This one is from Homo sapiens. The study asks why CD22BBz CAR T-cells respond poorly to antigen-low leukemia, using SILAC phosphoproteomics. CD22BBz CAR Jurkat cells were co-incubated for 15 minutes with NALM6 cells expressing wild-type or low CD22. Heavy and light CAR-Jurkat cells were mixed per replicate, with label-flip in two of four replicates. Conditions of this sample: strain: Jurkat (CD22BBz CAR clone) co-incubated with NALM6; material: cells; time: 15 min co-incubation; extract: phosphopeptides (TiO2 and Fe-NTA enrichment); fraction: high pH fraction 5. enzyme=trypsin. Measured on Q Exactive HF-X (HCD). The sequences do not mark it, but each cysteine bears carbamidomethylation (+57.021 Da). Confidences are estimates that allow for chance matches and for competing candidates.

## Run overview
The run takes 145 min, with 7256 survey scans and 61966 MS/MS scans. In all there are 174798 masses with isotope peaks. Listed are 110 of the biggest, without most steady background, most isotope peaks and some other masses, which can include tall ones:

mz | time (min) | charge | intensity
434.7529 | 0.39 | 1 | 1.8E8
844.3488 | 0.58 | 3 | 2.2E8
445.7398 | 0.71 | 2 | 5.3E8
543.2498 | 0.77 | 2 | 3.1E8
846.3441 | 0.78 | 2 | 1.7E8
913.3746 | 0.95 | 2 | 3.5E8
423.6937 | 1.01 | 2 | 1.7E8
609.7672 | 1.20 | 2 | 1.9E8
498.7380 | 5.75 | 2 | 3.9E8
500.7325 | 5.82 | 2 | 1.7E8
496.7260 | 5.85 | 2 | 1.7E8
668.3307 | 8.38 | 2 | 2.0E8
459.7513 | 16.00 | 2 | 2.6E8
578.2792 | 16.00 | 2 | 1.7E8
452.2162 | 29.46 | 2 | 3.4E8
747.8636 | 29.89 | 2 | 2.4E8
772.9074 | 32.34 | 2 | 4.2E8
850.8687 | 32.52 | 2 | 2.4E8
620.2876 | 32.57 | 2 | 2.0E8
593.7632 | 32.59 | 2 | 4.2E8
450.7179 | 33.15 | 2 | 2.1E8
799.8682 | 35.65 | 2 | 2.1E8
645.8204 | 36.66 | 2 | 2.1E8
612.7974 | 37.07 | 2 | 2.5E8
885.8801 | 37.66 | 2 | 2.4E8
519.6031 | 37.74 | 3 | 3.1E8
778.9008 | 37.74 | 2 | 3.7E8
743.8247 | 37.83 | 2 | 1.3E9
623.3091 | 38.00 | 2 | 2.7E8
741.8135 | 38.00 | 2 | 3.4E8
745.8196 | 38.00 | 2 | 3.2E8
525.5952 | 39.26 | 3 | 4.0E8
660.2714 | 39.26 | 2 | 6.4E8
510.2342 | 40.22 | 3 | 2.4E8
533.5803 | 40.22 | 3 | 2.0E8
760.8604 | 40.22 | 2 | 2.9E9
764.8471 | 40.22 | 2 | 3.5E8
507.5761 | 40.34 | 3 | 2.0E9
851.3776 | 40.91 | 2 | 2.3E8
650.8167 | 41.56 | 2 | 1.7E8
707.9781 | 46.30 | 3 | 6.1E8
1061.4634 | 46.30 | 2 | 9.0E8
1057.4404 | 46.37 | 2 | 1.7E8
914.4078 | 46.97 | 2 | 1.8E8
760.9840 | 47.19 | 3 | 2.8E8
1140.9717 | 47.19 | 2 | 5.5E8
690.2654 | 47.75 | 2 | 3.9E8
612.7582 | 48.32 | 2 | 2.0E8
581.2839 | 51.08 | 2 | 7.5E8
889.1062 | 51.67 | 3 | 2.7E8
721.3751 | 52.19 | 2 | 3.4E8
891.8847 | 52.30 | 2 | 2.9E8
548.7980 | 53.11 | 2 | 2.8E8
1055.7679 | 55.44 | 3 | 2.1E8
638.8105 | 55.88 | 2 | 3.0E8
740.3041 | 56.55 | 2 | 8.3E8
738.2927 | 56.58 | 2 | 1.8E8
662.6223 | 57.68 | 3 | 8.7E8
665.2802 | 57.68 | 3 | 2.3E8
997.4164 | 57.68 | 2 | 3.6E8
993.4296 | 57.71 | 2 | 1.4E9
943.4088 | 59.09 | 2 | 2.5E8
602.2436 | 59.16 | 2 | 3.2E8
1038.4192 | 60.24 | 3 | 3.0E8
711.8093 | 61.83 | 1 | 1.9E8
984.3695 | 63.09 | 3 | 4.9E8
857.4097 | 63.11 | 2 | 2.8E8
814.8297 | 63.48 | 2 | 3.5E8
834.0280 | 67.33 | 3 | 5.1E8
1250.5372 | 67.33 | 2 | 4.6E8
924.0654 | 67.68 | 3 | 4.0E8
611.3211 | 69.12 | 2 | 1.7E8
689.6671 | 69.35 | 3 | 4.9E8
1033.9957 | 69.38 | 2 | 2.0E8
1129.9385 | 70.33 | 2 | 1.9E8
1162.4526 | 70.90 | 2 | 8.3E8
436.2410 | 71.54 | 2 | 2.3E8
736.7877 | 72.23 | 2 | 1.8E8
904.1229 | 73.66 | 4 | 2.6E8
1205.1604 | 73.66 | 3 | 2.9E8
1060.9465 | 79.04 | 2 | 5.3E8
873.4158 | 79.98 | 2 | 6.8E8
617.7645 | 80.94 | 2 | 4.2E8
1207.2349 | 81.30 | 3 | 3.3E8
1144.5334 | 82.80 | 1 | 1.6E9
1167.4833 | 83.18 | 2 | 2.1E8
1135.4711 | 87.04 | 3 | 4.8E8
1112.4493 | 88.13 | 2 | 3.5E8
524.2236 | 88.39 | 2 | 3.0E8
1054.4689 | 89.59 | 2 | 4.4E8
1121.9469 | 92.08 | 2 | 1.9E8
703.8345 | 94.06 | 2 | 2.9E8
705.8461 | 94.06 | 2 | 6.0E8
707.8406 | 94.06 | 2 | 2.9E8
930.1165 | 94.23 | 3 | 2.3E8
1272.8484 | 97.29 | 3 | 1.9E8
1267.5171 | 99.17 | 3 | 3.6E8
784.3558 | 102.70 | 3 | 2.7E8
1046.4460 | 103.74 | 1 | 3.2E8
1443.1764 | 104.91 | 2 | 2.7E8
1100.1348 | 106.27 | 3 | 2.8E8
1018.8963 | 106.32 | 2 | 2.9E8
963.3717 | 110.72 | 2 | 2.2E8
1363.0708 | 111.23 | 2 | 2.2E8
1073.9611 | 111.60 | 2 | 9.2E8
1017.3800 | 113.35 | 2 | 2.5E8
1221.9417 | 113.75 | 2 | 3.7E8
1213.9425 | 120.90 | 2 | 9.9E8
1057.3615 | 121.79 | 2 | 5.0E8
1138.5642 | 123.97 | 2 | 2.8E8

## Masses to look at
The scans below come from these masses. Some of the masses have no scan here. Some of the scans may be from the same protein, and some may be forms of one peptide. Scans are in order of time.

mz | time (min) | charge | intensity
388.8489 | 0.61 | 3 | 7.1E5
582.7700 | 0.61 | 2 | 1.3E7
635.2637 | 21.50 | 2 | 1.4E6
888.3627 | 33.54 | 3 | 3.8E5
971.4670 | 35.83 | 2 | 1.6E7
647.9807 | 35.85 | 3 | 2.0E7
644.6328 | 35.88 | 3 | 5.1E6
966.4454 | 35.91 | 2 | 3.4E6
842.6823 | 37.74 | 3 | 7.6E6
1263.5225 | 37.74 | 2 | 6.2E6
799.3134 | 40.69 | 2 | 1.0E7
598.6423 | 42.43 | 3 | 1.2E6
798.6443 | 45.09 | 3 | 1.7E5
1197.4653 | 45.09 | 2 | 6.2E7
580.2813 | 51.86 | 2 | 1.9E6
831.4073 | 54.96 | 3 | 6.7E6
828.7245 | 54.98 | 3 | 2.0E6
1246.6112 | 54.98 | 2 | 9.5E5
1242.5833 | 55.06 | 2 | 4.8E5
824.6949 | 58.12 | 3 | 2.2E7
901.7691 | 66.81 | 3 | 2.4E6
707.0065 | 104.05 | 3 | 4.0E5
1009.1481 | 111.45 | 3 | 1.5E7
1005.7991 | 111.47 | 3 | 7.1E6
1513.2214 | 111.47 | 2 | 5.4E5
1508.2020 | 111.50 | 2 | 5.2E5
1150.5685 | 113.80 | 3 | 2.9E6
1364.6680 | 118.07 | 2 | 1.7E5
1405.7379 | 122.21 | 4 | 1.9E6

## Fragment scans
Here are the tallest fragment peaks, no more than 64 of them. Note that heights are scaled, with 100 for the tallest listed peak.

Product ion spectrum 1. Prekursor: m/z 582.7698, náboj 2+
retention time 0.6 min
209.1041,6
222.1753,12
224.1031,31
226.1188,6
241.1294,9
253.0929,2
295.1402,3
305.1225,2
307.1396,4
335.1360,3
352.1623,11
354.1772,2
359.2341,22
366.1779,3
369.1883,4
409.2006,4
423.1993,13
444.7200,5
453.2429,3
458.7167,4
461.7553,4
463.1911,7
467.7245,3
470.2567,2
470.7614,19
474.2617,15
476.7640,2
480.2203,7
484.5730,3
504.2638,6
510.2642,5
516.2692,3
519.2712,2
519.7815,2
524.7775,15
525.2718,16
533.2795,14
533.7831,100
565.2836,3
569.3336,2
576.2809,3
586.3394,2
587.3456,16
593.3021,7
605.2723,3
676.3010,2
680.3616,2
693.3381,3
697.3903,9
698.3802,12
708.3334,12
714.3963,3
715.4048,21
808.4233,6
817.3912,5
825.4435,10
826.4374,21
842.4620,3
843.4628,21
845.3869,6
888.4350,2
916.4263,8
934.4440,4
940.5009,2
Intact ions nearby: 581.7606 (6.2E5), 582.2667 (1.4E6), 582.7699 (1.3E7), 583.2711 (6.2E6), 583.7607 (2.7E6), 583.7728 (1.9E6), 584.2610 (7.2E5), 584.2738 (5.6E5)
Fragment matches:
533.7831 → parent-H3PO4++
224.1031 → b3-H3PO4
359.2341 → y3
715.4048 → y6
843.4628 → y7
826.4374 → y7-NH3
470.7614 → y8++
587.3456 → y5
474.2617 → y4
423.1993 → b8-H3PO4++
698.3802 → y6-NH3
222.1753 → y2
708.3334 → b7-H3PO4
352.1623 → b4-H3PO4
697.3903 → y6-H2O
916.4263 → b9-H3PO4
593.3021 → b6-H3PO4
480.2203 → b5-H3PO4
845.3869 → b8-H3PO4
226.1188 → internal PQ
209.1041 → internal HA
458.7167 → b9-H3PO4++
461.7553 → y8-H2O++
366.1779 → internal IDH
569.3336 → y5-H2O
253.0929 → internal DH
354.1772 → internal PQQ
Best match: GS[Phospho]PQQIDHAK[Label:2H(4)] (99%)
Source protein: Far upstream element-binding protein 2 (KHSRP, Q92945)

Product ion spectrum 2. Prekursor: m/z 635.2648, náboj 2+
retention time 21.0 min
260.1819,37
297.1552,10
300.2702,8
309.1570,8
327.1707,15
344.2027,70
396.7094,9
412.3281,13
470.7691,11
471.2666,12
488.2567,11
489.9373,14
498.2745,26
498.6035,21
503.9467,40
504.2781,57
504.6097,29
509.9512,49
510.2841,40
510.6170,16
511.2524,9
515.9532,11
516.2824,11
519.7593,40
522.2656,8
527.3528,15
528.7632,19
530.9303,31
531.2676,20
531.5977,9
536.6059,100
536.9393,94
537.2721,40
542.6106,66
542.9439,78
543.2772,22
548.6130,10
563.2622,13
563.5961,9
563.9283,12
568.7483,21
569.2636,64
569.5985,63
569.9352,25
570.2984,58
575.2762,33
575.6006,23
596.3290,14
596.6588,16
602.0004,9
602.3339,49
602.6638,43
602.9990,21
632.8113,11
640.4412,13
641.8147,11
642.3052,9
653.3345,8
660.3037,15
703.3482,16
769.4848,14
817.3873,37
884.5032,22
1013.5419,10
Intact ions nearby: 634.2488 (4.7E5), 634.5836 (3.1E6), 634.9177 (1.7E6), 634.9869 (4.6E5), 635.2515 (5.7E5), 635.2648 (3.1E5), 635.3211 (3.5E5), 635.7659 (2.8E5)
Fragment matches:
344.2027 → y2
817.3873 → y7
568.7483 → y10-H2O++
528.7632 → y10-H3PO4++
703.3482 → y6
327.1707 → y2-NH3
488.2567 → y4
Best match: DGS[Phospho]LNQSSGYR[Label:13C(6)] (75%)
Source protein: Tyrosine-protein kinase Fyn (FYN, P06241), if the peptide is right

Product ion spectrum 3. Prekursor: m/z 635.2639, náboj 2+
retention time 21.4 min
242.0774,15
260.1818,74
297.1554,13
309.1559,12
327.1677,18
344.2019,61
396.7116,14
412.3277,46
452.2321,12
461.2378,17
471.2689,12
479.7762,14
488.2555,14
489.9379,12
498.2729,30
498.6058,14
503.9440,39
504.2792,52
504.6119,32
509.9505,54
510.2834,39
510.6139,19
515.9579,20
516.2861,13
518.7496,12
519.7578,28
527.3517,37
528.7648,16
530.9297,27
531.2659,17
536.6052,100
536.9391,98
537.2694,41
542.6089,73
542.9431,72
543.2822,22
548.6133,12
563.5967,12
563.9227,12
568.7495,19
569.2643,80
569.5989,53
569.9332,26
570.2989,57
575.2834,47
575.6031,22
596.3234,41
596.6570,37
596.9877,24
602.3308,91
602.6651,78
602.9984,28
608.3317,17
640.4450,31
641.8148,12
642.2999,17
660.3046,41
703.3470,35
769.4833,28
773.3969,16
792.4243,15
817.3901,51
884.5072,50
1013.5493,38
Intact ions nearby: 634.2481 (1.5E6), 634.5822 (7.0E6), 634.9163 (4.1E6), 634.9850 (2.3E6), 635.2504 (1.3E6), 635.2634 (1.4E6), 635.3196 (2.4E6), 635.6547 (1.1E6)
Fragment matches:
344.2019 → y2
817.3901 → y7
575.2834 → y5
703.3470 → y6
568.7495 → y10-H2O++
528.7648 → y10-H3PO4++
242.0774 → b3-H3PO4
488.2555 → y4
Best match: DGS[Phospho]LNQSSGYR[Label:13C(6)] (90%)
Source protein: Tyrosine-protein kinase Fyn (FYN, P06241)

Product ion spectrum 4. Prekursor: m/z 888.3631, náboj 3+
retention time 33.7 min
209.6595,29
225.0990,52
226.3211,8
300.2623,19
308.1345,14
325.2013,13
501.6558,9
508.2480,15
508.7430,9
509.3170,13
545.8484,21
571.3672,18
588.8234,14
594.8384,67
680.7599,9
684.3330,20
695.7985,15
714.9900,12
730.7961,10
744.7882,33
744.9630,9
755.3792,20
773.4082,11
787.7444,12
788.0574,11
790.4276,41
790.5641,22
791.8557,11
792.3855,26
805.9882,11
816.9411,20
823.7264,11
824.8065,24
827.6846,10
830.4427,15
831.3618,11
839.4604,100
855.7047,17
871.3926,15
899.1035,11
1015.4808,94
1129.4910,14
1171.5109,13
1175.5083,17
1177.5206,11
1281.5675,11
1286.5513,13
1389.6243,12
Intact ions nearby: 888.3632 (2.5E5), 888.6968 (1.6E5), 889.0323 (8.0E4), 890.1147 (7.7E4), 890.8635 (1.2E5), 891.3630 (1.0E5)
Fragment matches:
1015.4808 → y9
225.0990 → b2
744.7882 → b12++
824.8065 → b13++
684.3330 → y6
755.3792 → y7
855.7047 → parent-H3PO4+++
1175.5083 → y10
695.7985 → b12-H3PO4++
508.2480 → y9++
1129.4910 → y19++
308.1345 → b3-H3PO4
1286.5513 → y11-NH3
325.2013 → y3
680.7599 → b11++
Best match: SHT[Phospho]GER[Label:13C(6)]PYACDQCPYACAQSSK[Label:2H(4)] (75%); alternatively S[Phospho]HTGER[Label:13C(6)]PYACDQCPYACAQSSK[Label:2H(4)] (10%)
Source protein: Zinc finger protein 296 (ZNF296, Q8WUU4)

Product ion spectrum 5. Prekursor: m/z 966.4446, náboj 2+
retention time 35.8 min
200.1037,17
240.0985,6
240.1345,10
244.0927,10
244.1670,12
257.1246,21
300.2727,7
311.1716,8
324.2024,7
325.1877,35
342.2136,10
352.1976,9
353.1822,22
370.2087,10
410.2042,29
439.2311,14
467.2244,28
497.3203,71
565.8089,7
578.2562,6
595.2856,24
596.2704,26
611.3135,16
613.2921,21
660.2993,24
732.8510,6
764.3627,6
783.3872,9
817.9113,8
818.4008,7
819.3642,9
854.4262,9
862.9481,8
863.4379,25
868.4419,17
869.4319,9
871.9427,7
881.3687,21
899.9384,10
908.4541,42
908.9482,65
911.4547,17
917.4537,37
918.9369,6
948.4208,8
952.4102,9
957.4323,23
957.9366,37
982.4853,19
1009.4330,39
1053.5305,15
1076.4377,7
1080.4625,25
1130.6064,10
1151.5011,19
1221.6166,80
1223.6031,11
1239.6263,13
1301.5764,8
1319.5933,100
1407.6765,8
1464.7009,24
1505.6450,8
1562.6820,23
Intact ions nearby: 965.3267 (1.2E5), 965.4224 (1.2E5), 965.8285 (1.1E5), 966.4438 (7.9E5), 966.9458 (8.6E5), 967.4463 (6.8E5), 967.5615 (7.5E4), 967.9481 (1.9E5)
Fragment matches:
1319.5933 → y13
1221.6166 → y13-H3PO4
497.3203 → y4
1009.4330 → y9
957.9366 → parent-NH3++
917.4537 → parent-H3PO4++
410.2042 → b5-NH3
467.2244 → b6-NH3
596.2704 → b7-NH3
1080.4625 → y10
595.2856 → b7-H2O
660.2993 → y13++
1464.7009 → y16-H3PO4
1562.6820 → y16
957.4323 → parent-H2O++
353.1822 → b4-NH3
613.2921 → b7
257.1246 → b3
881.3687 → y7
982.4853 → y10-H3PO4
1151.5011 → y11
200.1037 → b2
911.4547 → y9-H3PO4
611.3135 → y13-H3PO4++
1053.5305 → y11-H3PO4
439.2311 → internal PAAAGA
244.1670 → y2
370.2087 → b4
244.0927 → internal GGE
240.1345 → internal PAA
342.2136 → a4
854.4262 → y8-H3PO4
352.1976 → b4-H2O
783.3872 → y7-H3PO4
952.4102 → y8
1407.6765 → y15-H3PO4
1301.5764 → y13-H2O
1505.6450 → y15
817.9113 → y18-H3PO4++
311.1716 → internal PAAA
764.3627 → b9-NH3
732.8510 → y16-H3PO4++
240.0985 → b3-NH3
Best match: QAGIGGEPAAAGAGCS[Phospho]PRPK (99%)
Source protein: Male-specific lethal 1 homolog (MSL1, Q68DK7)

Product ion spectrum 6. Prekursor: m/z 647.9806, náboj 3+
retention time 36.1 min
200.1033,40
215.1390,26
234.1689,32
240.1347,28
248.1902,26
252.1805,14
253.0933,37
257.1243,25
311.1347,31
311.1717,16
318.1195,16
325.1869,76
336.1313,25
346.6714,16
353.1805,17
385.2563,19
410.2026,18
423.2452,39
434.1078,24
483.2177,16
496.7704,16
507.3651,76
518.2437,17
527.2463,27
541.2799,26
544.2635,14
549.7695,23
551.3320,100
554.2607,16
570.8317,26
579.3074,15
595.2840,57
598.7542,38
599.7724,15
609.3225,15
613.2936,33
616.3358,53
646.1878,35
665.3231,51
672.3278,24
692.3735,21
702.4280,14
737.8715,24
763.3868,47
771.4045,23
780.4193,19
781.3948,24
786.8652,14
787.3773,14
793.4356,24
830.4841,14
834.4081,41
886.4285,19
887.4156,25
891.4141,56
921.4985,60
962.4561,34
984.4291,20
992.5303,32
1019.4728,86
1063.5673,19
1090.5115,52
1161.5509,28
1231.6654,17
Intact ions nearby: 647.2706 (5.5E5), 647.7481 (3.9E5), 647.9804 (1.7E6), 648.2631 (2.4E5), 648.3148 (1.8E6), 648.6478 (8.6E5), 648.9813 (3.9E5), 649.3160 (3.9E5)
Relative to scan 5, the neutral mass is about 10.05 Da heavier. The peaks in common include that scan's b2, b3 and b7. Moved by the same mass: that scan's y4 to 507.3651, y7 to 891.4141, y8 to 962.4561, y9 to 1019.4728, y10 to 1090.5115.
Fragment matches:
1019.4728 → y9
507.3651 → y4
921.4985 → y9-H3PO4
595.2840 → b7-H2O
891.4141 → y7
616.3358 → y13-H3PO4++
1090.5115 → y10
665.3231 → y13++
200.1033 → b2
962.4561 → y8
613.2936 → b7
992.5303 → y10-H3PO4
1161.5509 → y11
240.1347 → internal PAA
248.1902 → y2
257.1243 → b3
793.4356 → y7-H3PO4
737.8715 → y16-H3PO4++
1063.5673 → y11-H3PO4
410.2026 → b5-NH3
1231.6654 → y13-H3PO4
353.1805 → b4-NH3
311.1717 → internal PAAA
496.7704 → y10-H3PO4++
786.8652 → y16++
Best match: QAGIGGEPAAAGAGCS[Phospho]PR[Label:13C(6)]PK[Label:2H(4)] (99%)
Source protein: Male-specific lethal 1 homolog (MSL1, Q68DK7)

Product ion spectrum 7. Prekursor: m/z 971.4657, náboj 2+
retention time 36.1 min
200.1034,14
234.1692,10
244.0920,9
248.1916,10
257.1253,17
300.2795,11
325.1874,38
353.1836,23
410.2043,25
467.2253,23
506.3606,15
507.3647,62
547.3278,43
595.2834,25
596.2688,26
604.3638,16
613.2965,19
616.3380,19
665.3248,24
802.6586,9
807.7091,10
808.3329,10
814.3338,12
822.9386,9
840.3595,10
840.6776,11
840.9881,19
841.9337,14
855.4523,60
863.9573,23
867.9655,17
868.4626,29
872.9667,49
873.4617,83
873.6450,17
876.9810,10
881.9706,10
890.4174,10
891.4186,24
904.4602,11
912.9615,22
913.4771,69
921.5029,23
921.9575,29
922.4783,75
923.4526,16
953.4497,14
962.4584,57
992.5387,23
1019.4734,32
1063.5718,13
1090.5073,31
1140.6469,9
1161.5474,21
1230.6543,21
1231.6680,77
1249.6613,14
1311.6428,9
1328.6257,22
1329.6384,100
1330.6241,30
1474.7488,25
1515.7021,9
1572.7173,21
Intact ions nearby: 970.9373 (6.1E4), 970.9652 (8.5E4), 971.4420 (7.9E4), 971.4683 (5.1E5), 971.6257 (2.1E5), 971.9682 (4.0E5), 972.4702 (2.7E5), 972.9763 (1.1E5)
Same neutral mass as scan 6, at another charge and at about the same time. Shared peaks include that scan's y2, y4, y7, y8, y9, y10, y11 and y13++.
Fragment matches:
1329.6384 → y13
1231.6680 → y13-H3PO4
922.4783 → parent-H3PO4++
507.3647 → y4
962.4584 → y8
1019.4734 → y9
1090.5073 → y10
596.2688 → b7-NH3
410.2043 → b5-NH3
1474.7488 → y16-H3PO4
595.2834 → b7-H2O
891.4186 → y7
665.3248 → y13++
467.2253 → b6-NH3
992.5387 → y10-H3PO4
353.1836 → b4-NH3
921.5029 → y9-H3PO4
1572.7173 → y16
1161.5474 → y11
616.3380 → y13-H3PO4++
613.2965 → b7
257.1253 → b3
923.4526 → b11
200.1034 → b2
1063.5718 → y11-H3PO4
248.1916 → y2
1311.6428 → y13-H2O
244.0920 → internal GGE
1515.7021 → y15
822.9386 → y18-H3PO4++
Best match: QAGIGGEPAAAGAGCS[Phospho]PR[Label:13C(6)]PK[Label:2H(4)] (99%)
Source protein: Male-specific lethal 1 homolog (MSL1, Q68DK7)

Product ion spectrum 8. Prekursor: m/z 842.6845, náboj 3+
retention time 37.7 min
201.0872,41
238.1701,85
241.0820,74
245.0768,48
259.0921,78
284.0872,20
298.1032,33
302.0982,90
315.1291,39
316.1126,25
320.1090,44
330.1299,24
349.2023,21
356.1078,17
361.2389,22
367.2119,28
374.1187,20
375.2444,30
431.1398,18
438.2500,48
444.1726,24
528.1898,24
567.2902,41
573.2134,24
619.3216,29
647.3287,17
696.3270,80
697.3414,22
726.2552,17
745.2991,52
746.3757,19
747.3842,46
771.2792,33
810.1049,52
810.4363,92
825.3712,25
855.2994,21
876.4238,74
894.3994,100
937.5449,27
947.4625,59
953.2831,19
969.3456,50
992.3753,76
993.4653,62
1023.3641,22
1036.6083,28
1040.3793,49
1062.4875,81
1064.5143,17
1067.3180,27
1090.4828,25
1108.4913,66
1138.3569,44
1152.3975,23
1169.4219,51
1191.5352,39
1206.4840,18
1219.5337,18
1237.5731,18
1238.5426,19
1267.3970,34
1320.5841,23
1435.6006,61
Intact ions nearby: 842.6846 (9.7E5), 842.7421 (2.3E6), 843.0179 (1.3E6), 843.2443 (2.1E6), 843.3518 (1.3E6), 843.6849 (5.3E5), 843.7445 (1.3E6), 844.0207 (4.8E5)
Fragment matches:
894.3994 → y8-H3PO4
238.1701 → y2
1062.4875 → b9
696.3270 → y6
259.0921 → internal EE
992.3753 → y8
876.4238 → b7
241.0820 → internal EE-H2O
1108.4913 → y10-H3PO4
993.4653 → y9-H3PO4
1435.6006 → b12
947.4625 → b8
438.2500 → y4
245.0768 → internal DE
747.3842 → b6
201.0872 → internal EA
567.2902 → y5
1191.5352 → b10
298.1032 → internal EAD-H2O
619.3216 → b5
367.2119 → y3
825.3712 → y7
316.1126 → internal EAD
330.1299 → internal EEA
444.1726 → internal QEAD
1320.5841 → b11
361.2389 → b3
349.2023 → y3-H2O
374.1187 → internal DEE
1206.4840 → y10
356.1078 → internal DEE-H2O
Best match: K[Label:2H(4)]VEEEQEADEEDVS[Phospho]EEEAESK[Label:2H(4)] (99%)
Source protein: Thioredoxin-related transmembrane protein 1 (TMX1, Q9H3N1)

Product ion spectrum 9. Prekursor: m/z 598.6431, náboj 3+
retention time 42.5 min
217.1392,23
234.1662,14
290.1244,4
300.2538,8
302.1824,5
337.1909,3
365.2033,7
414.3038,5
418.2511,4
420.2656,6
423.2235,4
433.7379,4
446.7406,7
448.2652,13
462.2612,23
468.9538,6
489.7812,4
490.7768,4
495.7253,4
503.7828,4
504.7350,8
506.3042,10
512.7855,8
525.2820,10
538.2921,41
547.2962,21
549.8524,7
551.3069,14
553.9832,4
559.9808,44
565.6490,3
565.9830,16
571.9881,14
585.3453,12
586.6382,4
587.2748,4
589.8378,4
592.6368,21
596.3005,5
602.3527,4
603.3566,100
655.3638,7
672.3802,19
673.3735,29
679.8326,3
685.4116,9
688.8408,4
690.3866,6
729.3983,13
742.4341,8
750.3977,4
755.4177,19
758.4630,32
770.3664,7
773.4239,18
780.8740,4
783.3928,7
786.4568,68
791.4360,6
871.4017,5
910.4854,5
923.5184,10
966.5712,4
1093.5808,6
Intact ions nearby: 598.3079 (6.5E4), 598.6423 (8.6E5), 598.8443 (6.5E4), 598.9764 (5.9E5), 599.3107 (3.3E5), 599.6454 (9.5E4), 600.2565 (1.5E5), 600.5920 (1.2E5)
Fragment matches:
603.3566 → y5
786.4568 → b8
758.4630 → a8
673.3735 → b7
462.2612 → b9++
217.1392 → b2-NH3
592.6368 → parent-H2O+++
547.2962 → b11-H3PO4++
672.3802 → y6-H3PO4
773.4239 → y7-H3PO4
565.9830 → parent-H3PO4+++
234.1662 → b2
585.3453 → y5-H2O
506.3042 → y4
923.5184 → b9
512.7855 → b10++
504.7350 → y8++
655.3638 → b7-H2O
1093.5808 → b11-H3PO4
871.4017 → y7
302.1824 → y5++
910.4854 → y8-H3PO4
503.7828 → b10-H2O++
495.7253 → y8-H2O++
780.8740 → y14++
587.2748 → b11-H2O++
688.8408 → y12++
423.2235 → internal PPLD
418.2511 → b4
337.1909 → b7++
679.8326 → y12-H2O++
Best match: AR[Label:13C(6)]PSPGTLHTS[Phospho]PPLDR[Label:13C(6)] (95%); alternatively AR[Label:13C(6)]PSPGTLHT[Phospho]SPPLDR[Label:13C(6)] (5%)
Source protein: Isoform 5 of Paired box protein Pax-5 (PAX5, Q02548-5) (or a close relative)

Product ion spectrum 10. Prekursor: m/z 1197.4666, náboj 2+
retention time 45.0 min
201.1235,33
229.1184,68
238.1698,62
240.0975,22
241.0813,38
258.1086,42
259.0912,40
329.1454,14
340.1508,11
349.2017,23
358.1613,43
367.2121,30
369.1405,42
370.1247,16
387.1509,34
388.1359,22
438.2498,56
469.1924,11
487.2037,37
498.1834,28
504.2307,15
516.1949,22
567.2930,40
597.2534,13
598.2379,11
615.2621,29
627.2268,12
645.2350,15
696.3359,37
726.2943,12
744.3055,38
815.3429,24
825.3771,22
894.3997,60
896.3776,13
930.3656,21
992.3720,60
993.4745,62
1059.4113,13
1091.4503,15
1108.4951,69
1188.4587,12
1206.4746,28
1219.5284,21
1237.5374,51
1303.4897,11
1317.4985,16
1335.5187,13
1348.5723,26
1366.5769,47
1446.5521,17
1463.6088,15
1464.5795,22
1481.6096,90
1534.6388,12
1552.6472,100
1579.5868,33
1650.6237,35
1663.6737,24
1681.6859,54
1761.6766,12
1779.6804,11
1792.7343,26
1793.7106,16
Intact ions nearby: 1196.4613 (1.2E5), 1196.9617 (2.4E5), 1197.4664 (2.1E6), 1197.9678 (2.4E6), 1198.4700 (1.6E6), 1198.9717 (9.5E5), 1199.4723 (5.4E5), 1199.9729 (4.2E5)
Compared with scan 8, the neutral mass is about 132.11 Da lighter. The peaks in common include that scan's y2, y3, y4, y5, y6, y7, y8 and y10. Shifted by that mass: that scan's b3 to 229.1184 (b2 here), b5 to 487.2037 (b4 here), b6 to 615.2621 (b5 here), b7 to 744.3055 (b6 here), b8 to 815.3429 (b7 here).
Fragment matches:
1552.6472 → y14-H3PO4
1481.6096 → y13-H3PO4
1108.4951 → y10-H3PO4
229.1184 → b2
238.1698 → y2
993.4745 → y9-H3PO4
894.3997 → y8-H3PO4
992.3720 → y8
438.2498 → y4
1681.6859 → y15-H3PO4
1237.5374 → y11-H3PO4
1366.5769 → y12-H3PO4
358.1613 → b3
369.1405 → internal EEQ-H2O
258.1086 → internal EQ
259.0912 → internal EE
567.2930 → y5
744.3055 → b6
241.0813 → internal EE-H2O
696.3359 → y6
487.2037 → b4
1650.6237 → y14
387.1509 → internal EEQ
1579.5868 → y13
201.1235 → a2
367.2121 → y3
615.2621 → b5
1206.4746 → y10
815.3429 → b7
349.2017 → y3-H2O
516.1949 → internal EEEQ
240.0975 → internal EQ-H2O
825.3771 → y7
388.1359 → internal EEE
930.3656 → b8
1446.5521 → y12-H2O
370.1247 → internal EEE-H2O
1317.4985 → y11-H2O
1091.4503 → y9
329.1454 → internal QEA
1059.4113 → b9
597.2534 → b5-H2O
1335.5187 → y11
726.2943 → b6-H2O
1188.4587 → b10
598.2379 → b5-NH3
469.1924 → b4-H2O
340.1508 → b3-H2O
1779.6804 → y15
1303.4897 → b11
Best match: VEEEQEADEEDVS[Phospho]EEEAESK[Label:2H(4)] (99%)
Source protein: Thioredoxin-related transmembrane protein 1 (TMX1, Q9H3N1)

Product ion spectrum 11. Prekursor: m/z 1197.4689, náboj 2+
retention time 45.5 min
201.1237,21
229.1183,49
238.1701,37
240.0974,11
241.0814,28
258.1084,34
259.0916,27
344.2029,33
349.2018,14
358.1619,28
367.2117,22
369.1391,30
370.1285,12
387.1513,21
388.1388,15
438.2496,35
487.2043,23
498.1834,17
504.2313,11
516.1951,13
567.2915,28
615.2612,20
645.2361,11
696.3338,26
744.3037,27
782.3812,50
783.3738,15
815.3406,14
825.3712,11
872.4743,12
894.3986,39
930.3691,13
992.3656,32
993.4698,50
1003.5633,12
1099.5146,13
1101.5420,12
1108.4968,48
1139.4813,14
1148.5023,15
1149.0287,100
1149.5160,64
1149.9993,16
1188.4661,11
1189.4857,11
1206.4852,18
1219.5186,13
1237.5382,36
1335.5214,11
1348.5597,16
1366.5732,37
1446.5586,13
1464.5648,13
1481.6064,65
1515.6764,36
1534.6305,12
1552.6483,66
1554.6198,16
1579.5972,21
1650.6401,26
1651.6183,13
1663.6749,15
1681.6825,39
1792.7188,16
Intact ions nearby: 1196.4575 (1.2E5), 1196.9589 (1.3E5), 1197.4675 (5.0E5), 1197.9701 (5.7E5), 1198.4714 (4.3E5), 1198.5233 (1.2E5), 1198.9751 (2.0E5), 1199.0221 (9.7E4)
Same precursor as scan 10. Shared peaks include scan 10's y5, y6, y7, y8, y10, y11, y13 and y14.
Fragment matches:
1552.6483 → y14-H3PO4
1481.6064 → y13-H3PO4
993.4698 → y9-H3PO4
229.1183 → b2
1108.4968 → y10-H3PO4
894.3986 → y8-H3PO4
1681.6825 → y15-H3PO4
238.1701 → y2
1366.5732 → y12-H3PO4
1237.5382 → y11-H3PO4
438.2496 → y4
258.1084 → internal EQ
992.3656 → y8
369.1391 → internal EEQ-H2O
567.2915 → y5
241.0814 → internal EE-H2O
358.1619 → b3
744.3037 → b6
259.0916 → internal EE
1650.6401 → y14
696.3338 → y6
487.2043 → b4
367.2117 → y3
201.1237 → a2
387.1513 → internal EEQ
1579.5972 → y13
615.2612 → b5
1206.4852 → y10
815.3406 → b7
349.2018 → y3-H2O
1464.5648 → y12
516.1951 → internal EEEQ
930.3691 → b8
1446.5586 → y12-H2O
825.3712 → y7
1335.5214 → y11
240.0974 → internal EQ-H2O
1188.4661 → b10
Best match: VEEEQEADEEDVS[Phospho]EEEAESK[Label:2H(4)] (99%)
Source protein: Thioredoxin-related transmembrane protein 1 (TMX1, Q9H3N1)

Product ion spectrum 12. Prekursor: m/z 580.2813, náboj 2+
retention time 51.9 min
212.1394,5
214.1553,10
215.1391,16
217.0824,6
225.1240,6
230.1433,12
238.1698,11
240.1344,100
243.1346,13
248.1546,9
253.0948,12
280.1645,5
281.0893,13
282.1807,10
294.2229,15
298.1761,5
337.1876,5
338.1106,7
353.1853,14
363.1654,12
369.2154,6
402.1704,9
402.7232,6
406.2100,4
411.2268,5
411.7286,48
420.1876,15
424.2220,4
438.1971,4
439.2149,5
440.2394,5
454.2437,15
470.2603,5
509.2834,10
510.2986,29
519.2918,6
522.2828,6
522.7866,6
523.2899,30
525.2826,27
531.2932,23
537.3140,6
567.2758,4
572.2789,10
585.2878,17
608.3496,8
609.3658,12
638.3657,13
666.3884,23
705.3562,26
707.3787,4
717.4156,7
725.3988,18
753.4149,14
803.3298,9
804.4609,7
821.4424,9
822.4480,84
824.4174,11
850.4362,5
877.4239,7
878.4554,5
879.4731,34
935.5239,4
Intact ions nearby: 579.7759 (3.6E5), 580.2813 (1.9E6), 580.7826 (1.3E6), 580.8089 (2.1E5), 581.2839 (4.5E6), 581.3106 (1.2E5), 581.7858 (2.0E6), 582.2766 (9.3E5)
Fragment matches:
240.1344 → b3-H3PO4
822.4480 → y8
411.7286 → y8++
879.4731 → y9
525.2826 → y5
531.2932 → parent-H3PO4++
725.3988 → y7
585.2878 → internal PSLATD
454.2437 → y4
638.3657 → y6
281.0893 → b2
253.0948 → a2
824.4174 → b9-H3PO4
238.1698 → y2
248.1546 → internal DK[Label:2H(4)]
338.1106 → b3
369.2154 → internal PSLA
402.7232 → y8-H2O++
217.0824 → internal TD
440.2394 → y9++
298.1761 → internal PSL
280.1645 → internal PSL-H2O
470.2603 → internal PSLAT
337.1876 → b4-H3PO4
424.2220 → b5-H3PO4
Best match: S[Phospho]LGPSLATDK[Label:2H(4)]S (99%)
Source protein: Thioredoxin-related transmembrane protein 1 (TMX1, Q9H3N1)

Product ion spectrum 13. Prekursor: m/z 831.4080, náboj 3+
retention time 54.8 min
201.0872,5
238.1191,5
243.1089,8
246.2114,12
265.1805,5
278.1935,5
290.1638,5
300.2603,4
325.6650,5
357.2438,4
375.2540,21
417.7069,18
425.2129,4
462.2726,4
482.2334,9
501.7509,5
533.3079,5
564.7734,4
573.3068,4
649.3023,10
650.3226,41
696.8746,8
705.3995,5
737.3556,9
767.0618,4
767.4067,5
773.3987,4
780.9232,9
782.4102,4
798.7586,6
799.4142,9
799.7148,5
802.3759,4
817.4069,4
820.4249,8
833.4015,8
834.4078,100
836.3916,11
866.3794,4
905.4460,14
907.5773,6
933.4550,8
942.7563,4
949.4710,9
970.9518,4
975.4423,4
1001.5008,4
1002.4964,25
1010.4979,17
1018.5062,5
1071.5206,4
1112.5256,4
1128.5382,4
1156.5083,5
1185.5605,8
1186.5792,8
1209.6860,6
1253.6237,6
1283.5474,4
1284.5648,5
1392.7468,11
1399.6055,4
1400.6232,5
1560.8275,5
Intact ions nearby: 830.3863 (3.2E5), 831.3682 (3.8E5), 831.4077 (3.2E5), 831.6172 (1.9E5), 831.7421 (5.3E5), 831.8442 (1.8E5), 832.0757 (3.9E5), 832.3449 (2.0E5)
Fragment matches:
834.4078 → y9
650.3226 → y7
1002.4964 → y11
375.2540 → b3
417.7069 → y9++
1010.4979 → y23-H3PO4++
905.4460 → y10
246.2114 → b2
1392.7468 → b15-H3PO4
780.9232 → b17-H3PO4++
737.3556 → y8
482.2334 → y5
696.8746 → b15-H3PO4++
243.1089 → internal QGG
933.4550 → y21-H3PO4++
1185.5605 → y14-H3PO4
1209.6860 → b12
501.7509 → y11++
1560.8275 → b17-H3PO4
533.3079 → internal PGPPLA
265.1805 → y3
325.6650 → y7++
462.2726 → internal PGPPL
1283.5474 → y14
564.7734 → y13-H3PO4++
425.2129 → y4
1071.5206 → y12-H3PO4
357.2438 → b3-H2O
1128.5382 → y13-H3PO4
Best match: LK[Label:2H(4)]EPGPPLASSQGGS[Phospho]PAPSPAGCGGK[Label:2H(4)] (99%)
Source protein: Male-specific lethal 1 homolog (MSL1, Q68DK7)

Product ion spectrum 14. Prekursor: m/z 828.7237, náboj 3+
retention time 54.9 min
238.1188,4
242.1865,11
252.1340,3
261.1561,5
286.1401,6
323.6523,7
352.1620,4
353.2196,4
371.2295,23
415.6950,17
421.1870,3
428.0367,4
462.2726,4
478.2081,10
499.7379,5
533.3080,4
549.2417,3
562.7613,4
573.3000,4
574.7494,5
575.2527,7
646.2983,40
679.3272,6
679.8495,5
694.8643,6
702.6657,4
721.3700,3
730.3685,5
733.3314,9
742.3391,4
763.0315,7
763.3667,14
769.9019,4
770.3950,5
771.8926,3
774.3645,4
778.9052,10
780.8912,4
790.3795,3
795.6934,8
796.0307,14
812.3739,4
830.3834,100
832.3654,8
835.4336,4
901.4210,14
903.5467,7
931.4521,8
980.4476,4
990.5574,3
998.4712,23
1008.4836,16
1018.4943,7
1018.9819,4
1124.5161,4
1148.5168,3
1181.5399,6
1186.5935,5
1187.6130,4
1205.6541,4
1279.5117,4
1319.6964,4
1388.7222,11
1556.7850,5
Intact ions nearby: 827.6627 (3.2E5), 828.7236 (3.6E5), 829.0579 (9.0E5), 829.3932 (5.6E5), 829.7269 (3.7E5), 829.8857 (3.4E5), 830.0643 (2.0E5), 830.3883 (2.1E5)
Fragment matches:
830.3834 → y9
646.2983 → y7
998.4712 → y11
371.2295 → b3
415.6950 → y9++
1008.4836 → y23-H3PO4++
901.4210 → y10
242.1865 → b2
1388.7222 → b15-H3PO4
478.2081 → y5
778.9052 → b17-H3PO4++
733.3314 → y8
931.4521 → y21-H3PO4++
323.6523 → y7++
694.8643 → b15-H3PO4++
1181.5399 → y14-H3PO4
499.7379 → y11++
261.1561 → y3
1205.6541 → b12
533.3080 → internal PGPPLA
562.7613 → y13-H3PO4++
742.3391 → y17-H3PO4++
462.2726 → internal PGPPL
1279.5117 → y14
353.2196 → b3-H2O
1124.5161 → y13-H3PO4
812.3739 → y9-H2O
1319.6964 → b14
421.1870 → y4
549.2417 → y6
252.1340 → internal PGP
990.5574 → b10
Best match: LKEPGPPLASSQGGS[Phospho]PAPSPAGCGGK (99%)
Source protein: Male-specific lethal 1 homolog (MSL1, Q68DK7)

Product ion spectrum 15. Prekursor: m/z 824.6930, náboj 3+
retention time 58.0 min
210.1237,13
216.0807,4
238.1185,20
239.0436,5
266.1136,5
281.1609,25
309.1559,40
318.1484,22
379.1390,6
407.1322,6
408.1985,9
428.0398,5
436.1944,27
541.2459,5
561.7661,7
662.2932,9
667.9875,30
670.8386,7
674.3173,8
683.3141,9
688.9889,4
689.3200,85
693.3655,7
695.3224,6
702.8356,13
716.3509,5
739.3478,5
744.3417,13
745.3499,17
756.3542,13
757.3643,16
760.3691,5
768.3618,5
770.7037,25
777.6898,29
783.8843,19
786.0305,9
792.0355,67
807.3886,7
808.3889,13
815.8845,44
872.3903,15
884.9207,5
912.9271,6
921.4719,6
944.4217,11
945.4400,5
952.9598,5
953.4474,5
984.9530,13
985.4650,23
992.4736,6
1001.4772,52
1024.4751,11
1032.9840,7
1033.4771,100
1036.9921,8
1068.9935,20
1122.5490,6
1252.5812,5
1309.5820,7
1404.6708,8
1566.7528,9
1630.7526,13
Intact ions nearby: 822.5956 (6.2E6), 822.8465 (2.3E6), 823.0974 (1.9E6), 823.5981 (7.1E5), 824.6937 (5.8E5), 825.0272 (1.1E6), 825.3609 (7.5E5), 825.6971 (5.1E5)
Fragment matches: nothing assigned
Best match: unassigned

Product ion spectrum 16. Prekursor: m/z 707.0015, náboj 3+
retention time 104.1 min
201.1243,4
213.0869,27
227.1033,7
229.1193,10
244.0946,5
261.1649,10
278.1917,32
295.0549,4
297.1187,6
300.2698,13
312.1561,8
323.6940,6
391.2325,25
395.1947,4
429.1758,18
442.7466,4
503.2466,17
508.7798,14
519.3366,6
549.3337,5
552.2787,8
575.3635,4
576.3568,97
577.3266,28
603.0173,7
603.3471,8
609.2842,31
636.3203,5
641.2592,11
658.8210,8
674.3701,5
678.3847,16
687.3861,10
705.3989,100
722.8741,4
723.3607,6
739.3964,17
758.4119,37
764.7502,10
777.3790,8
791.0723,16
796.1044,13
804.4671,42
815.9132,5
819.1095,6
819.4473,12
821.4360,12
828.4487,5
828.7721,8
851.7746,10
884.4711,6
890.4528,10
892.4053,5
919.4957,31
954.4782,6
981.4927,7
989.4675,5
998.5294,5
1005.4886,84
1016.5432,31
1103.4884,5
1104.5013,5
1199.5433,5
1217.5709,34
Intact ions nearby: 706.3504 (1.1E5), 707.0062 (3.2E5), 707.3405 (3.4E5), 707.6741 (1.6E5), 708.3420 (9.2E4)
Fragment matches:
705.3989 → y6
576.3568 → y5
1005.4886 → b8-H3PO4
804.4671 → y7
1217.5709 → b10-H3PO4
278.1917 → y2
1016.5432 → y9
609.2842 → b10-H3PO4++
919.4957 → y8
577.3266 → b4
213.0869 → internal DP
391.2325 → b3
503.2466 → b8-H3PO4++
508.7798 → y9++
821.4360 → b6
229.1193 → b2
261.1649 → y2-NH3
687.3861 → y6-H2O
890.4528 → b7-H3PO4
312.1561 → internal PDV
658.8210 → b11-H3PO4++
519.3366 → y4
954.4782 → y16-H3PO4++
815.9132 → y14-H3PO4++
998.5294 → y9-H2O
674.3701 → b5
722.8741 → y13-H3PO4++
201.1243 → a2
Best match: LDR[Label:13C(6)]WPFS[Phospho]DPDVEGQLPR[Label:13C(6)] (90%)
Source protein: Centrosomal protein of 68 kDa (CEP68, Q76N32)

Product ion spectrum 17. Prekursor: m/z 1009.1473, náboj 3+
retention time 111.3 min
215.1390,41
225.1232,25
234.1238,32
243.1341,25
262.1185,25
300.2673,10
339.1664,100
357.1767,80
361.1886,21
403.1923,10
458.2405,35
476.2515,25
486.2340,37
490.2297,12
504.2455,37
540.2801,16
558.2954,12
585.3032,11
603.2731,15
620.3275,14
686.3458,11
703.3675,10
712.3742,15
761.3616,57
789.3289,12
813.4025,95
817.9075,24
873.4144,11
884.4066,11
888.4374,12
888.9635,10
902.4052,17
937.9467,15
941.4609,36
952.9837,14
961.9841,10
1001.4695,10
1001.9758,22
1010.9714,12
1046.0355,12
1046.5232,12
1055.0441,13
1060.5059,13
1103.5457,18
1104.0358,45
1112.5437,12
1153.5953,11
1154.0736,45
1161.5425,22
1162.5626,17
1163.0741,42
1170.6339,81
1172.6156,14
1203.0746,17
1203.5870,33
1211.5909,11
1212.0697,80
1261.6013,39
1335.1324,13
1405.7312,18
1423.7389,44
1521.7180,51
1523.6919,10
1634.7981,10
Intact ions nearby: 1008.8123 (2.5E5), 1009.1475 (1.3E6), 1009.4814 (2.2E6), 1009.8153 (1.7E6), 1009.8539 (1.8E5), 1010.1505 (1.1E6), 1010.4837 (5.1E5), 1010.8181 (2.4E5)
Fragment matches:
339.1664 → b3-H2O
813.4025 → y6
1170.6339 → y9
357.1767 → b3
761.3616 → y12++
1521.7180 → y12
1104.0358 → y18++
1423.7389 → y12-H3PO4
1163.0741 → y20-H3PO4++
215.1390 → a2
1261.6013 → y21++
504.2455 → b4
486.2340 → b4-H2O
941.4609 → y7
1203.5870 → b21-NH3++
234.1238 → internal NF-CO
225.1232 → b2-H2O
476.2515 → a4
262.1185 → internal NF
243.1341 → b2
817.9075 → y13++
1001.9758 → y16-H2O++
1161.5425 → y19++
361.1886 → internal NFV
1203.0746 → b21-H2O++
937.9467 → y15-NH3++
712.3742 → y12-H3PO4++
620.3275 → y10-H3PO4++
1055.0441 → y18-H3PO4++
1060.5059 → y17++
1335.1324 → y22++
1010.9714 → y16++
1112.5437 → y19-H3PO4++
686.3458 → b6-H2O
585.3032 → b5-H2O
873.4144 → y14-H2O++
1153.5953 → y9-NH3
1634.7981 → y13
961.9841 → y16-H3PO4++
Best match: ELNFVTDSVEQELPSS[Phospho]PK[Label:2H(4)]QPICFDR[Label:13C(6)] (98%)
Source protein: Centrosomal protein of 76 kDa (CEP76, Q8TAP6)

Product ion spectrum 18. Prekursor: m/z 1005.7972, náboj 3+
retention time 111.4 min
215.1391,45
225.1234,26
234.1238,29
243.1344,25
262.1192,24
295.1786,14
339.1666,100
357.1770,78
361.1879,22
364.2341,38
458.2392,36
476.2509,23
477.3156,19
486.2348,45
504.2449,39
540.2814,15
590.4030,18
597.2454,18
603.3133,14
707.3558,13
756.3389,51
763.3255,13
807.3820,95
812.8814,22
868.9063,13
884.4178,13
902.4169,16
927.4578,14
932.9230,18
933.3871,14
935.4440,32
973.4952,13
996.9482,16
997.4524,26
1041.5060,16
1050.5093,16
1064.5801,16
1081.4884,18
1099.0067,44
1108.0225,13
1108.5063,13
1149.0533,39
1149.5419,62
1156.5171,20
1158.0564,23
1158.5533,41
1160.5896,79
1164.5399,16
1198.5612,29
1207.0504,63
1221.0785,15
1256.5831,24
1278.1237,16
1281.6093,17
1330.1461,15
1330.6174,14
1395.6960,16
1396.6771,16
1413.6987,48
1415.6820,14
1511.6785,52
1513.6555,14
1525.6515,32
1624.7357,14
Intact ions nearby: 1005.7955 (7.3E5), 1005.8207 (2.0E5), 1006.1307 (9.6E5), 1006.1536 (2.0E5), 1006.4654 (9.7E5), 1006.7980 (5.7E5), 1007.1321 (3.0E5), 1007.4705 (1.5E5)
Compared with scan 17, this peptide measures about 10.05 Da lighter. Recurring here: scan 17's b2, b3 and b4. Moved by the same mass, divided by the ion's charge: scan 17's y9 to 1160.5896, y12 to 1511.6785, y12++ to 756.3389, y13++ to 812.8814, y18++ to 1099.0067.
Fragment matches:
339.1666 → b3-H2O
807.3820 → y6
1160.5896 → y9
357.1770 → b3
1207.0504 → y20++
1511.6785 → y12
756.3389 → y12++
1413.6987 → y12-H3PO4
486.2348 → b4-H2O
215.1391 → a2
1099.0067 → y18++
1158.5533 → y20-H3PO4++ 13C
504.2449 → b4
935.4440 → y7
234.1238 → internal NF-CO
997.4524 → y16-H2O++ 13C
225.1234 → b2-H2O
243.1344 → b2
1256.5831 → y21++
262.1192 → internal NF
1158.0564 → y20-H3PO4++
476.2509 → a4
361.1879 → internal NFV
812.8814 → y13++
1156.5171 → y19++
597.2454 → y4
932.9230 → y15-NH3++
996.9482 → y16-H2O++
603.3133 → b5
707.3558 → y12-H3PO4++
Best match: ELNFVTDSVEQELPSS[Phospho]PKQPICFDR (90%); alternatively ELNFVTDSVEQELPS[Phospho]SPKQPICFDR (10%)
Source protein: Centrosomal protein of 76 kDa (CEP76, Q8TAP6)

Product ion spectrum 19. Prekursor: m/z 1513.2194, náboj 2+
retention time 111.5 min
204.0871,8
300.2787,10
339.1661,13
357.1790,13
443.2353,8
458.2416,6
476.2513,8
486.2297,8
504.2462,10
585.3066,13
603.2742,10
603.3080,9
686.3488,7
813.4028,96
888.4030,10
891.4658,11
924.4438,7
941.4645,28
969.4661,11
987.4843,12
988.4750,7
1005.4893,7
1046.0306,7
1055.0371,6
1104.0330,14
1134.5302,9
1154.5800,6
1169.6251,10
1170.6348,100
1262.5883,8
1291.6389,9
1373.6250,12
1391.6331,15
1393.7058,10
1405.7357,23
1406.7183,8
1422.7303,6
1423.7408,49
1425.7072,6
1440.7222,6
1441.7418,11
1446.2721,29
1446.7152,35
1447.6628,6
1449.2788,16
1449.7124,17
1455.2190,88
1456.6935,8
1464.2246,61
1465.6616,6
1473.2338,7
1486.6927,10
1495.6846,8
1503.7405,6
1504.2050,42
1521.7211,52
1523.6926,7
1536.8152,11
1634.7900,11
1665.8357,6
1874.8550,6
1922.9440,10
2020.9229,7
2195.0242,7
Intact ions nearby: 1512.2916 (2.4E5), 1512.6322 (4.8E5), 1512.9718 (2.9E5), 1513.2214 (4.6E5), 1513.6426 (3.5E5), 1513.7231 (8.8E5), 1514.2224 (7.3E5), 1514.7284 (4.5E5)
The same neutral mass as scan 17, in a different charge state and at about the same time. Recurring here: scan 17's b3, b4, y6, y7, y9, y12, y13 and y18++.
Fragment matches:
1170.6348 → y9
813.4028 → y6
1464.2246 → parent-H3PO4++
1521.7211 → y12
1423.7408 → y12-H3PO4
1504.2050 → parent-H2O++
941.4645 → y7
1391.6331 → b12
1104.0330 → y18++
585.3066 → b5-H2O
339.1661 → b3-H2O
357.1790 → b3
1373.6250 → b12-H2O
987.4843 → b9-H2O
1634.7900 → y13
1536.8152 → y13-H3PO4
1486.6927 → b13-H2O
504.2462 → b4
888.4030 → b8-H2O
1922.9440 → y16-H3PO4
603.2742 → y4
603.3080 → b5
1134.5302 → b10
1262.5883 → b11
443.2353 → y3
486.2297 → b4-H2O
476.2513 → a4
924.4438 → y7-NH3
2020.9229 → y16
2195.0242 → b19-H2O
686.3488 → b6-H2O
1005.4893 → b9
988.4750 → b9-NH3
1874.8550 → y15-NH3
1055.0371 → y18-H3PO4++
Best match: ELNFVTDSVEQELPSS[Phospho]PK[Label:2H(4)]QPICFDR[Label:13C(6)] (95%)
Source protein: Centrosomal protein of 76 kDa (CEP76, Q8TAP6)

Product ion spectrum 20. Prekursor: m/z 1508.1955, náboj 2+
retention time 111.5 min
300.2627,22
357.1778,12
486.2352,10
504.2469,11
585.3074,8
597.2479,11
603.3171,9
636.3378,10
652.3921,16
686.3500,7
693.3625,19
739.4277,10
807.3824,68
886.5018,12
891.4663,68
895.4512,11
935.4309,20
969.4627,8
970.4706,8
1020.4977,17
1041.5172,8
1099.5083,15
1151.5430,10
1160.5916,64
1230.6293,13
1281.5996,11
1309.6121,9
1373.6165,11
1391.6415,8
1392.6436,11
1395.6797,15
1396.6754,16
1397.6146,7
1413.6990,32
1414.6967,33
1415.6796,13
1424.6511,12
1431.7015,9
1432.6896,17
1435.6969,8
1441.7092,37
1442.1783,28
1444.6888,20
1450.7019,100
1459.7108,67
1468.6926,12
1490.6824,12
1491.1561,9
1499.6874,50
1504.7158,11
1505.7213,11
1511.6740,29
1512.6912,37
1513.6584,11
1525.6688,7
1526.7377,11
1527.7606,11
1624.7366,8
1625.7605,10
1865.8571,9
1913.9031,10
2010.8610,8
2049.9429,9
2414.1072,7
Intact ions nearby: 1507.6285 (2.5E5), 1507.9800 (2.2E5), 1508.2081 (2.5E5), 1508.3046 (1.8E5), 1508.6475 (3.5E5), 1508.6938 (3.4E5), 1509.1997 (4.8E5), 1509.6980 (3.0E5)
Same neutral mass as scan 18, in a different charge state and at about the same time. Shared peaks include scan 18's b3, b4, b5, y4, y6, y7, y9 and y12.
Fragment matches:
807.3824 → y6
1160.5916 → y9
1499.6874 → parent-NH3++
1414.6967 → y12-H3PO4 13C
1413.6990 → y12-H3PO4
1511.6740 → y12
935.4309 → y7
357.1778 → b3
597.2479 → y4
1373.6165 → b12-H2O
1505.7213 → b13 13C
504.2469 → b4
1392.6436 → b12 13C
1281.5996 → b22-NH3++
1504.7158 → b13
486.2352 → b4-H2O
603.3171 → b5
1391.6415 → b12
585.3074 → b5-H2O
1624.7366 → y13
1397.6146 → y11-NH3
686.3500 → b6-H2O
Best match: ELNFVTDSVEQELPSS[Phospho]PKQPICFDR (85%); alternatively ELNFVTDSVEQELPS[Phospho]SPKQPICFDR (5%)
Source protein: Centrosomal protein of 76 kDa (CEP76, Q8TAP6)

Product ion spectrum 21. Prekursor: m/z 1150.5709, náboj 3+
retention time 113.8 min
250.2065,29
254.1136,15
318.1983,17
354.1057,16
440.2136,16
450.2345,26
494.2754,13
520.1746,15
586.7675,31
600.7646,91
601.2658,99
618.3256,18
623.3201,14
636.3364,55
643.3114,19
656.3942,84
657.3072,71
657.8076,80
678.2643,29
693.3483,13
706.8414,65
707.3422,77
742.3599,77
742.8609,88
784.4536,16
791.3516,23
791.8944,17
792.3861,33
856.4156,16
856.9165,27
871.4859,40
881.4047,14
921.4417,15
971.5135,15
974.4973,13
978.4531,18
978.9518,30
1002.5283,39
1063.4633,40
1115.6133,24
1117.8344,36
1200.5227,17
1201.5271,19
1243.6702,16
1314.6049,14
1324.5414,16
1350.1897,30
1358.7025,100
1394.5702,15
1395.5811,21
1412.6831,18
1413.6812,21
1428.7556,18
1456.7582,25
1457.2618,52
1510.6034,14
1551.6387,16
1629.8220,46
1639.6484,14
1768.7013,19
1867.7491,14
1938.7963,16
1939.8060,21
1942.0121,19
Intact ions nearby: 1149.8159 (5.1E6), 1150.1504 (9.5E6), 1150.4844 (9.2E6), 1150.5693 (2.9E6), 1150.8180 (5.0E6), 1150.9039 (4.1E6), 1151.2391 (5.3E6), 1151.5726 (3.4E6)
Fragment matches:
1358.7025 → y24++
656.3942 → y5
636.3364 → b7-H3PO4
1457.2618 → y26++ 13C
1629.8220 → y14
871.4859 → y7
1002.5283 → y8
1350.1897 → y24-NH3++
1456.7582 → y26++
1115.6133 → y9
1942.0121 → y17
1428.7556 → y12
318.1983 → y2
354.1057 → b3
1243.6702 → y10
784.4536 → y6
440.2136 → b5-H3PO4
520.1746 → b5-H2O
971.5135 → y17++
Best match: SVS[Phospho]PSPVPLSSNYIAQISNGQQLMSQPQLHR[Label:13C(6)] (55%); alternatively S[Phospho]VSPSPVPLSSNYIAQISNGQQLMSQPQLHR[Label:13C(6)] (25%); alternatively SVSPS[Phospho]PVPLSSNYIAQISNGQQLMSQPQLHR[Label:13C(6)] (10%)
Source protein: Kinesin-like protein KIF23 (KIF23, Q02241)

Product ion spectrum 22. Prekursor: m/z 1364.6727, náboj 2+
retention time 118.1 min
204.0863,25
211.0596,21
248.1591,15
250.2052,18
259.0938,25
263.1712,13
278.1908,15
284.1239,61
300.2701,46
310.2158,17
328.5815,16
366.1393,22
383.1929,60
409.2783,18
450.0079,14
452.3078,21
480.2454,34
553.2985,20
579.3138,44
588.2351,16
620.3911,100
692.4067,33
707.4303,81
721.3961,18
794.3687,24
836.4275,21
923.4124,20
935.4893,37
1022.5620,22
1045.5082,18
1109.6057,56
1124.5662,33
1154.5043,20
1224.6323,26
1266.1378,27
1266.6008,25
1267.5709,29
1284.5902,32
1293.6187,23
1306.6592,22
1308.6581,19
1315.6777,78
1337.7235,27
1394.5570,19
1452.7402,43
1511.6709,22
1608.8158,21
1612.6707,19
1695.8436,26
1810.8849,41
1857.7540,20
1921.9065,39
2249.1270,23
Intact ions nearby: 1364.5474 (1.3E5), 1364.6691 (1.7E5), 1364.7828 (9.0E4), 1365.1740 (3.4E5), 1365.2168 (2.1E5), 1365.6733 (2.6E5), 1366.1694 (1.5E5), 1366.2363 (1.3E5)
Fragment matches:
620.3911 → y6
707.4303 → y7
1315.6777 → parent-H3PO4++
284.1239 → internal PAD
383.1929 → b4
1109.6057 → y11-H3PO4
579.3138 → b6
1452.7402 → y14-H3PO4
1810.8849 → y18-H3PO4
935.4893 → b9
480.2454 → b5
1124.5662 → y22-H3PO4++
692.4067 → b7
1337.7235 → y13-H3PO4
1266.1378 → y25-H3PO4++
1695.8436 → y17-H3PO4
1224.6323 → y12-H3PO4
1266.6008 → y24++
1293.6187 → b13
2249.1270 → y21
1022.5620 → y10-H3PO4
1608.8158 → y16-H3PO4
452.3078 → y4
553.2985 → internal PVLQD
Best match: VPADPVLQDSGVDLDSFS[Phospho]VSPASTLK[Label:2H(4)] (75%); alternatively VPADPVLQDSGVDLDS[Phospho]FSVSPASTLK[Label:2H(4)] (20%); alternatively VPADPVLQDSGVDLDSFSVS[Phospho]PASTLK[Label:2H(4)] (5%)
Source protein: Centrosomal protein of 68 kDa (CEP68, Q76N32)

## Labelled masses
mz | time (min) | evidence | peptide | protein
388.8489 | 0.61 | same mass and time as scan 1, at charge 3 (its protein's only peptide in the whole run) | GS[Phospho]PQQIDHAK[Label:2H(4)] | KHSRP (rests on one peptide)
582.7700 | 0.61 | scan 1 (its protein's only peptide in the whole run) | GS[Phospho]PQQIDHAK[Label:2H(4)] | KHSRP (rests on one peptide)
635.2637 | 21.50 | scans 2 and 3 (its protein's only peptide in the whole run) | DGS[Phospho]LNQSSGYR[Label:13C(6)] | FYN (rests on one peptide)
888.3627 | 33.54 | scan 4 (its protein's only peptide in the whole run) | SHT[Phospho]GER[Label:13C(6)]PYACDQCPYACAQSSK[Label:2H(4)] (site uncertain) | ZNF296 (rests on one peptide)
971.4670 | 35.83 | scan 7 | QAGIGGEPAAAGAGCS[Phospho]PR[Label:13C(6)]PK[Label:2H(4)] | MSL1
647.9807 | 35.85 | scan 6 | QAGIGGEPAAAGAGCS[Phospho]PR[Label:13C(6)]PK[Label:2H(4)] | MSL1
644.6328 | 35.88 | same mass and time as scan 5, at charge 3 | QAGIGGEPAAAGAGCS[Phospho]PRPK | MSL1
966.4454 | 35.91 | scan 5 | QAGIGGEPAAAGAGCS[Phospho]PRPK | MSL1
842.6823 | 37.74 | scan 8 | K[Label:2H(4)]VEEEQEADEEDVS[Phospho]EEEAESK[Label:2H(4)] | TMX1
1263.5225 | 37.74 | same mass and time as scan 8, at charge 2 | K[Label:2H(4)]VEEEQEADEEDVS[Phospho]EEEAESK[Label:2H(4)] | TMX1
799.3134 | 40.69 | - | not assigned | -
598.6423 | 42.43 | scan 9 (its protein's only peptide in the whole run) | AR[Label:13C(6)]PSPGTLHTS[Phospho]PPLDR[Label:13C(6)] (site uncertain) | PAX5 (or a close relative) (rests on one peptide)
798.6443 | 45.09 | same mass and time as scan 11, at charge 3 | VEEEQEADEEDVS[Phospho]EEEAESK[Label:2H(4)] | TMX1
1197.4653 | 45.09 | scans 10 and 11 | VEEEQEADEEDVS[Phospho]EEEAESK[Label:2H(4)] | TMX1
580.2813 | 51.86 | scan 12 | S[Phospho]LGPSLATDK[Label:2H(4)]S | TMX1
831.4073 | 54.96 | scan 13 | LK[Label:2H(4)]EPGPPLASSQGGS[Phospho]PAPSPAGCGGK[Label:2H(4)] | MSL1
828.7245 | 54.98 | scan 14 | LKEPGPPLASSQGGS[Phospho]PAPSPAGCGGK | MSL1
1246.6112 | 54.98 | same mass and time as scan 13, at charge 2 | LK[Label:2H(4)]EPGPPLASSQGGS[Phospho]PAPSPAGCGGK[Label:2H(4)] | MSL1
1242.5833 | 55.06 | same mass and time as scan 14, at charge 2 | LKEPGPPLASSQGGS[Phospho]PAPSPAGCGGK | MSL1
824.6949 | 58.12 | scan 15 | not assigned | -
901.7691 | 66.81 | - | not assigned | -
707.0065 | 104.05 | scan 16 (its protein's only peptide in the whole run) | LDR[Label:13C(6)]WPFS[Phospho]DPDVEGQLPR[Label:13C(6)] | CEP68 (rests on one peptide)
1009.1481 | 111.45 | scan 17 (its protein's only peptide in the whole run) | ELNFVTDSVEQELPSS[Phospho]PK[Label:2H(4)]QPICFDR[Label:13C(6)] | CEP76 (rests on one peptide)
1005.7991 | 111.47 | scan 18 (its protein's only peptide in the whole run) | ELNFVTDSVEQELPSS[Phospho]PKQPICFDR (site uncertain) | CEP76 (rests on one peptide)
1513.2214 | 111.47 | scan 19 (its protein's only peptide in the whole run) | ELNFVTDSVEQELPSS[Phospho]PK[Label:2H(4)]QPICFDR[Label:13C(6)] | CEP76 (rests on one peptide)
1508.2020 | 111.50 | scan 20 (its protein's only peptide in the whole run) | ELNFVTDSVEQELPSS[Phospho]PKQPICFDR (site uncertain) | CEP76 (rests on one peptide)
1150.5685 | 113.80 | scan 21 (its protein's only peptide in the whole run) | SVS[Phospho]PSPVPLSSNYIAQISNGQQLMSQPQLHR[Label:13C(6)] (site uncertain) | KIF23 (rests on one peptide)
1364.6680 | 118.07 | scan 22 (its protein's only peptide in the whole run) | VPADPVLQDSGVDLDSFS[Phospho]VSPASTLK[Label:2H(4)] (site uncertain) | CEP68 (rests on one peptide)
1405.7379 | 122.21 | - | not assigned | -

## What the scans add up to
- Scans 5, 6, 7, 13 and 14: 2 peptides of Male-specific lethal 1 homolog (MSL1, Q68DK7). These scans cover residues 52-77 and 111-130 of its 614 residues.
- Scans 8, 10, 11 and 12: 3 peptides of Thioredoxin-related transmembrane protein 1 (TMX1, Q9H3N1). These scans cover residues 234-254 and 270-280 of its 280 residues.
- Scans 16 and 22: 2 peptides of Centrosomal protein of 68 kDa (CEP68, Q76N32). These scans cover residues 323-348 and 597-613 of its 757 residues.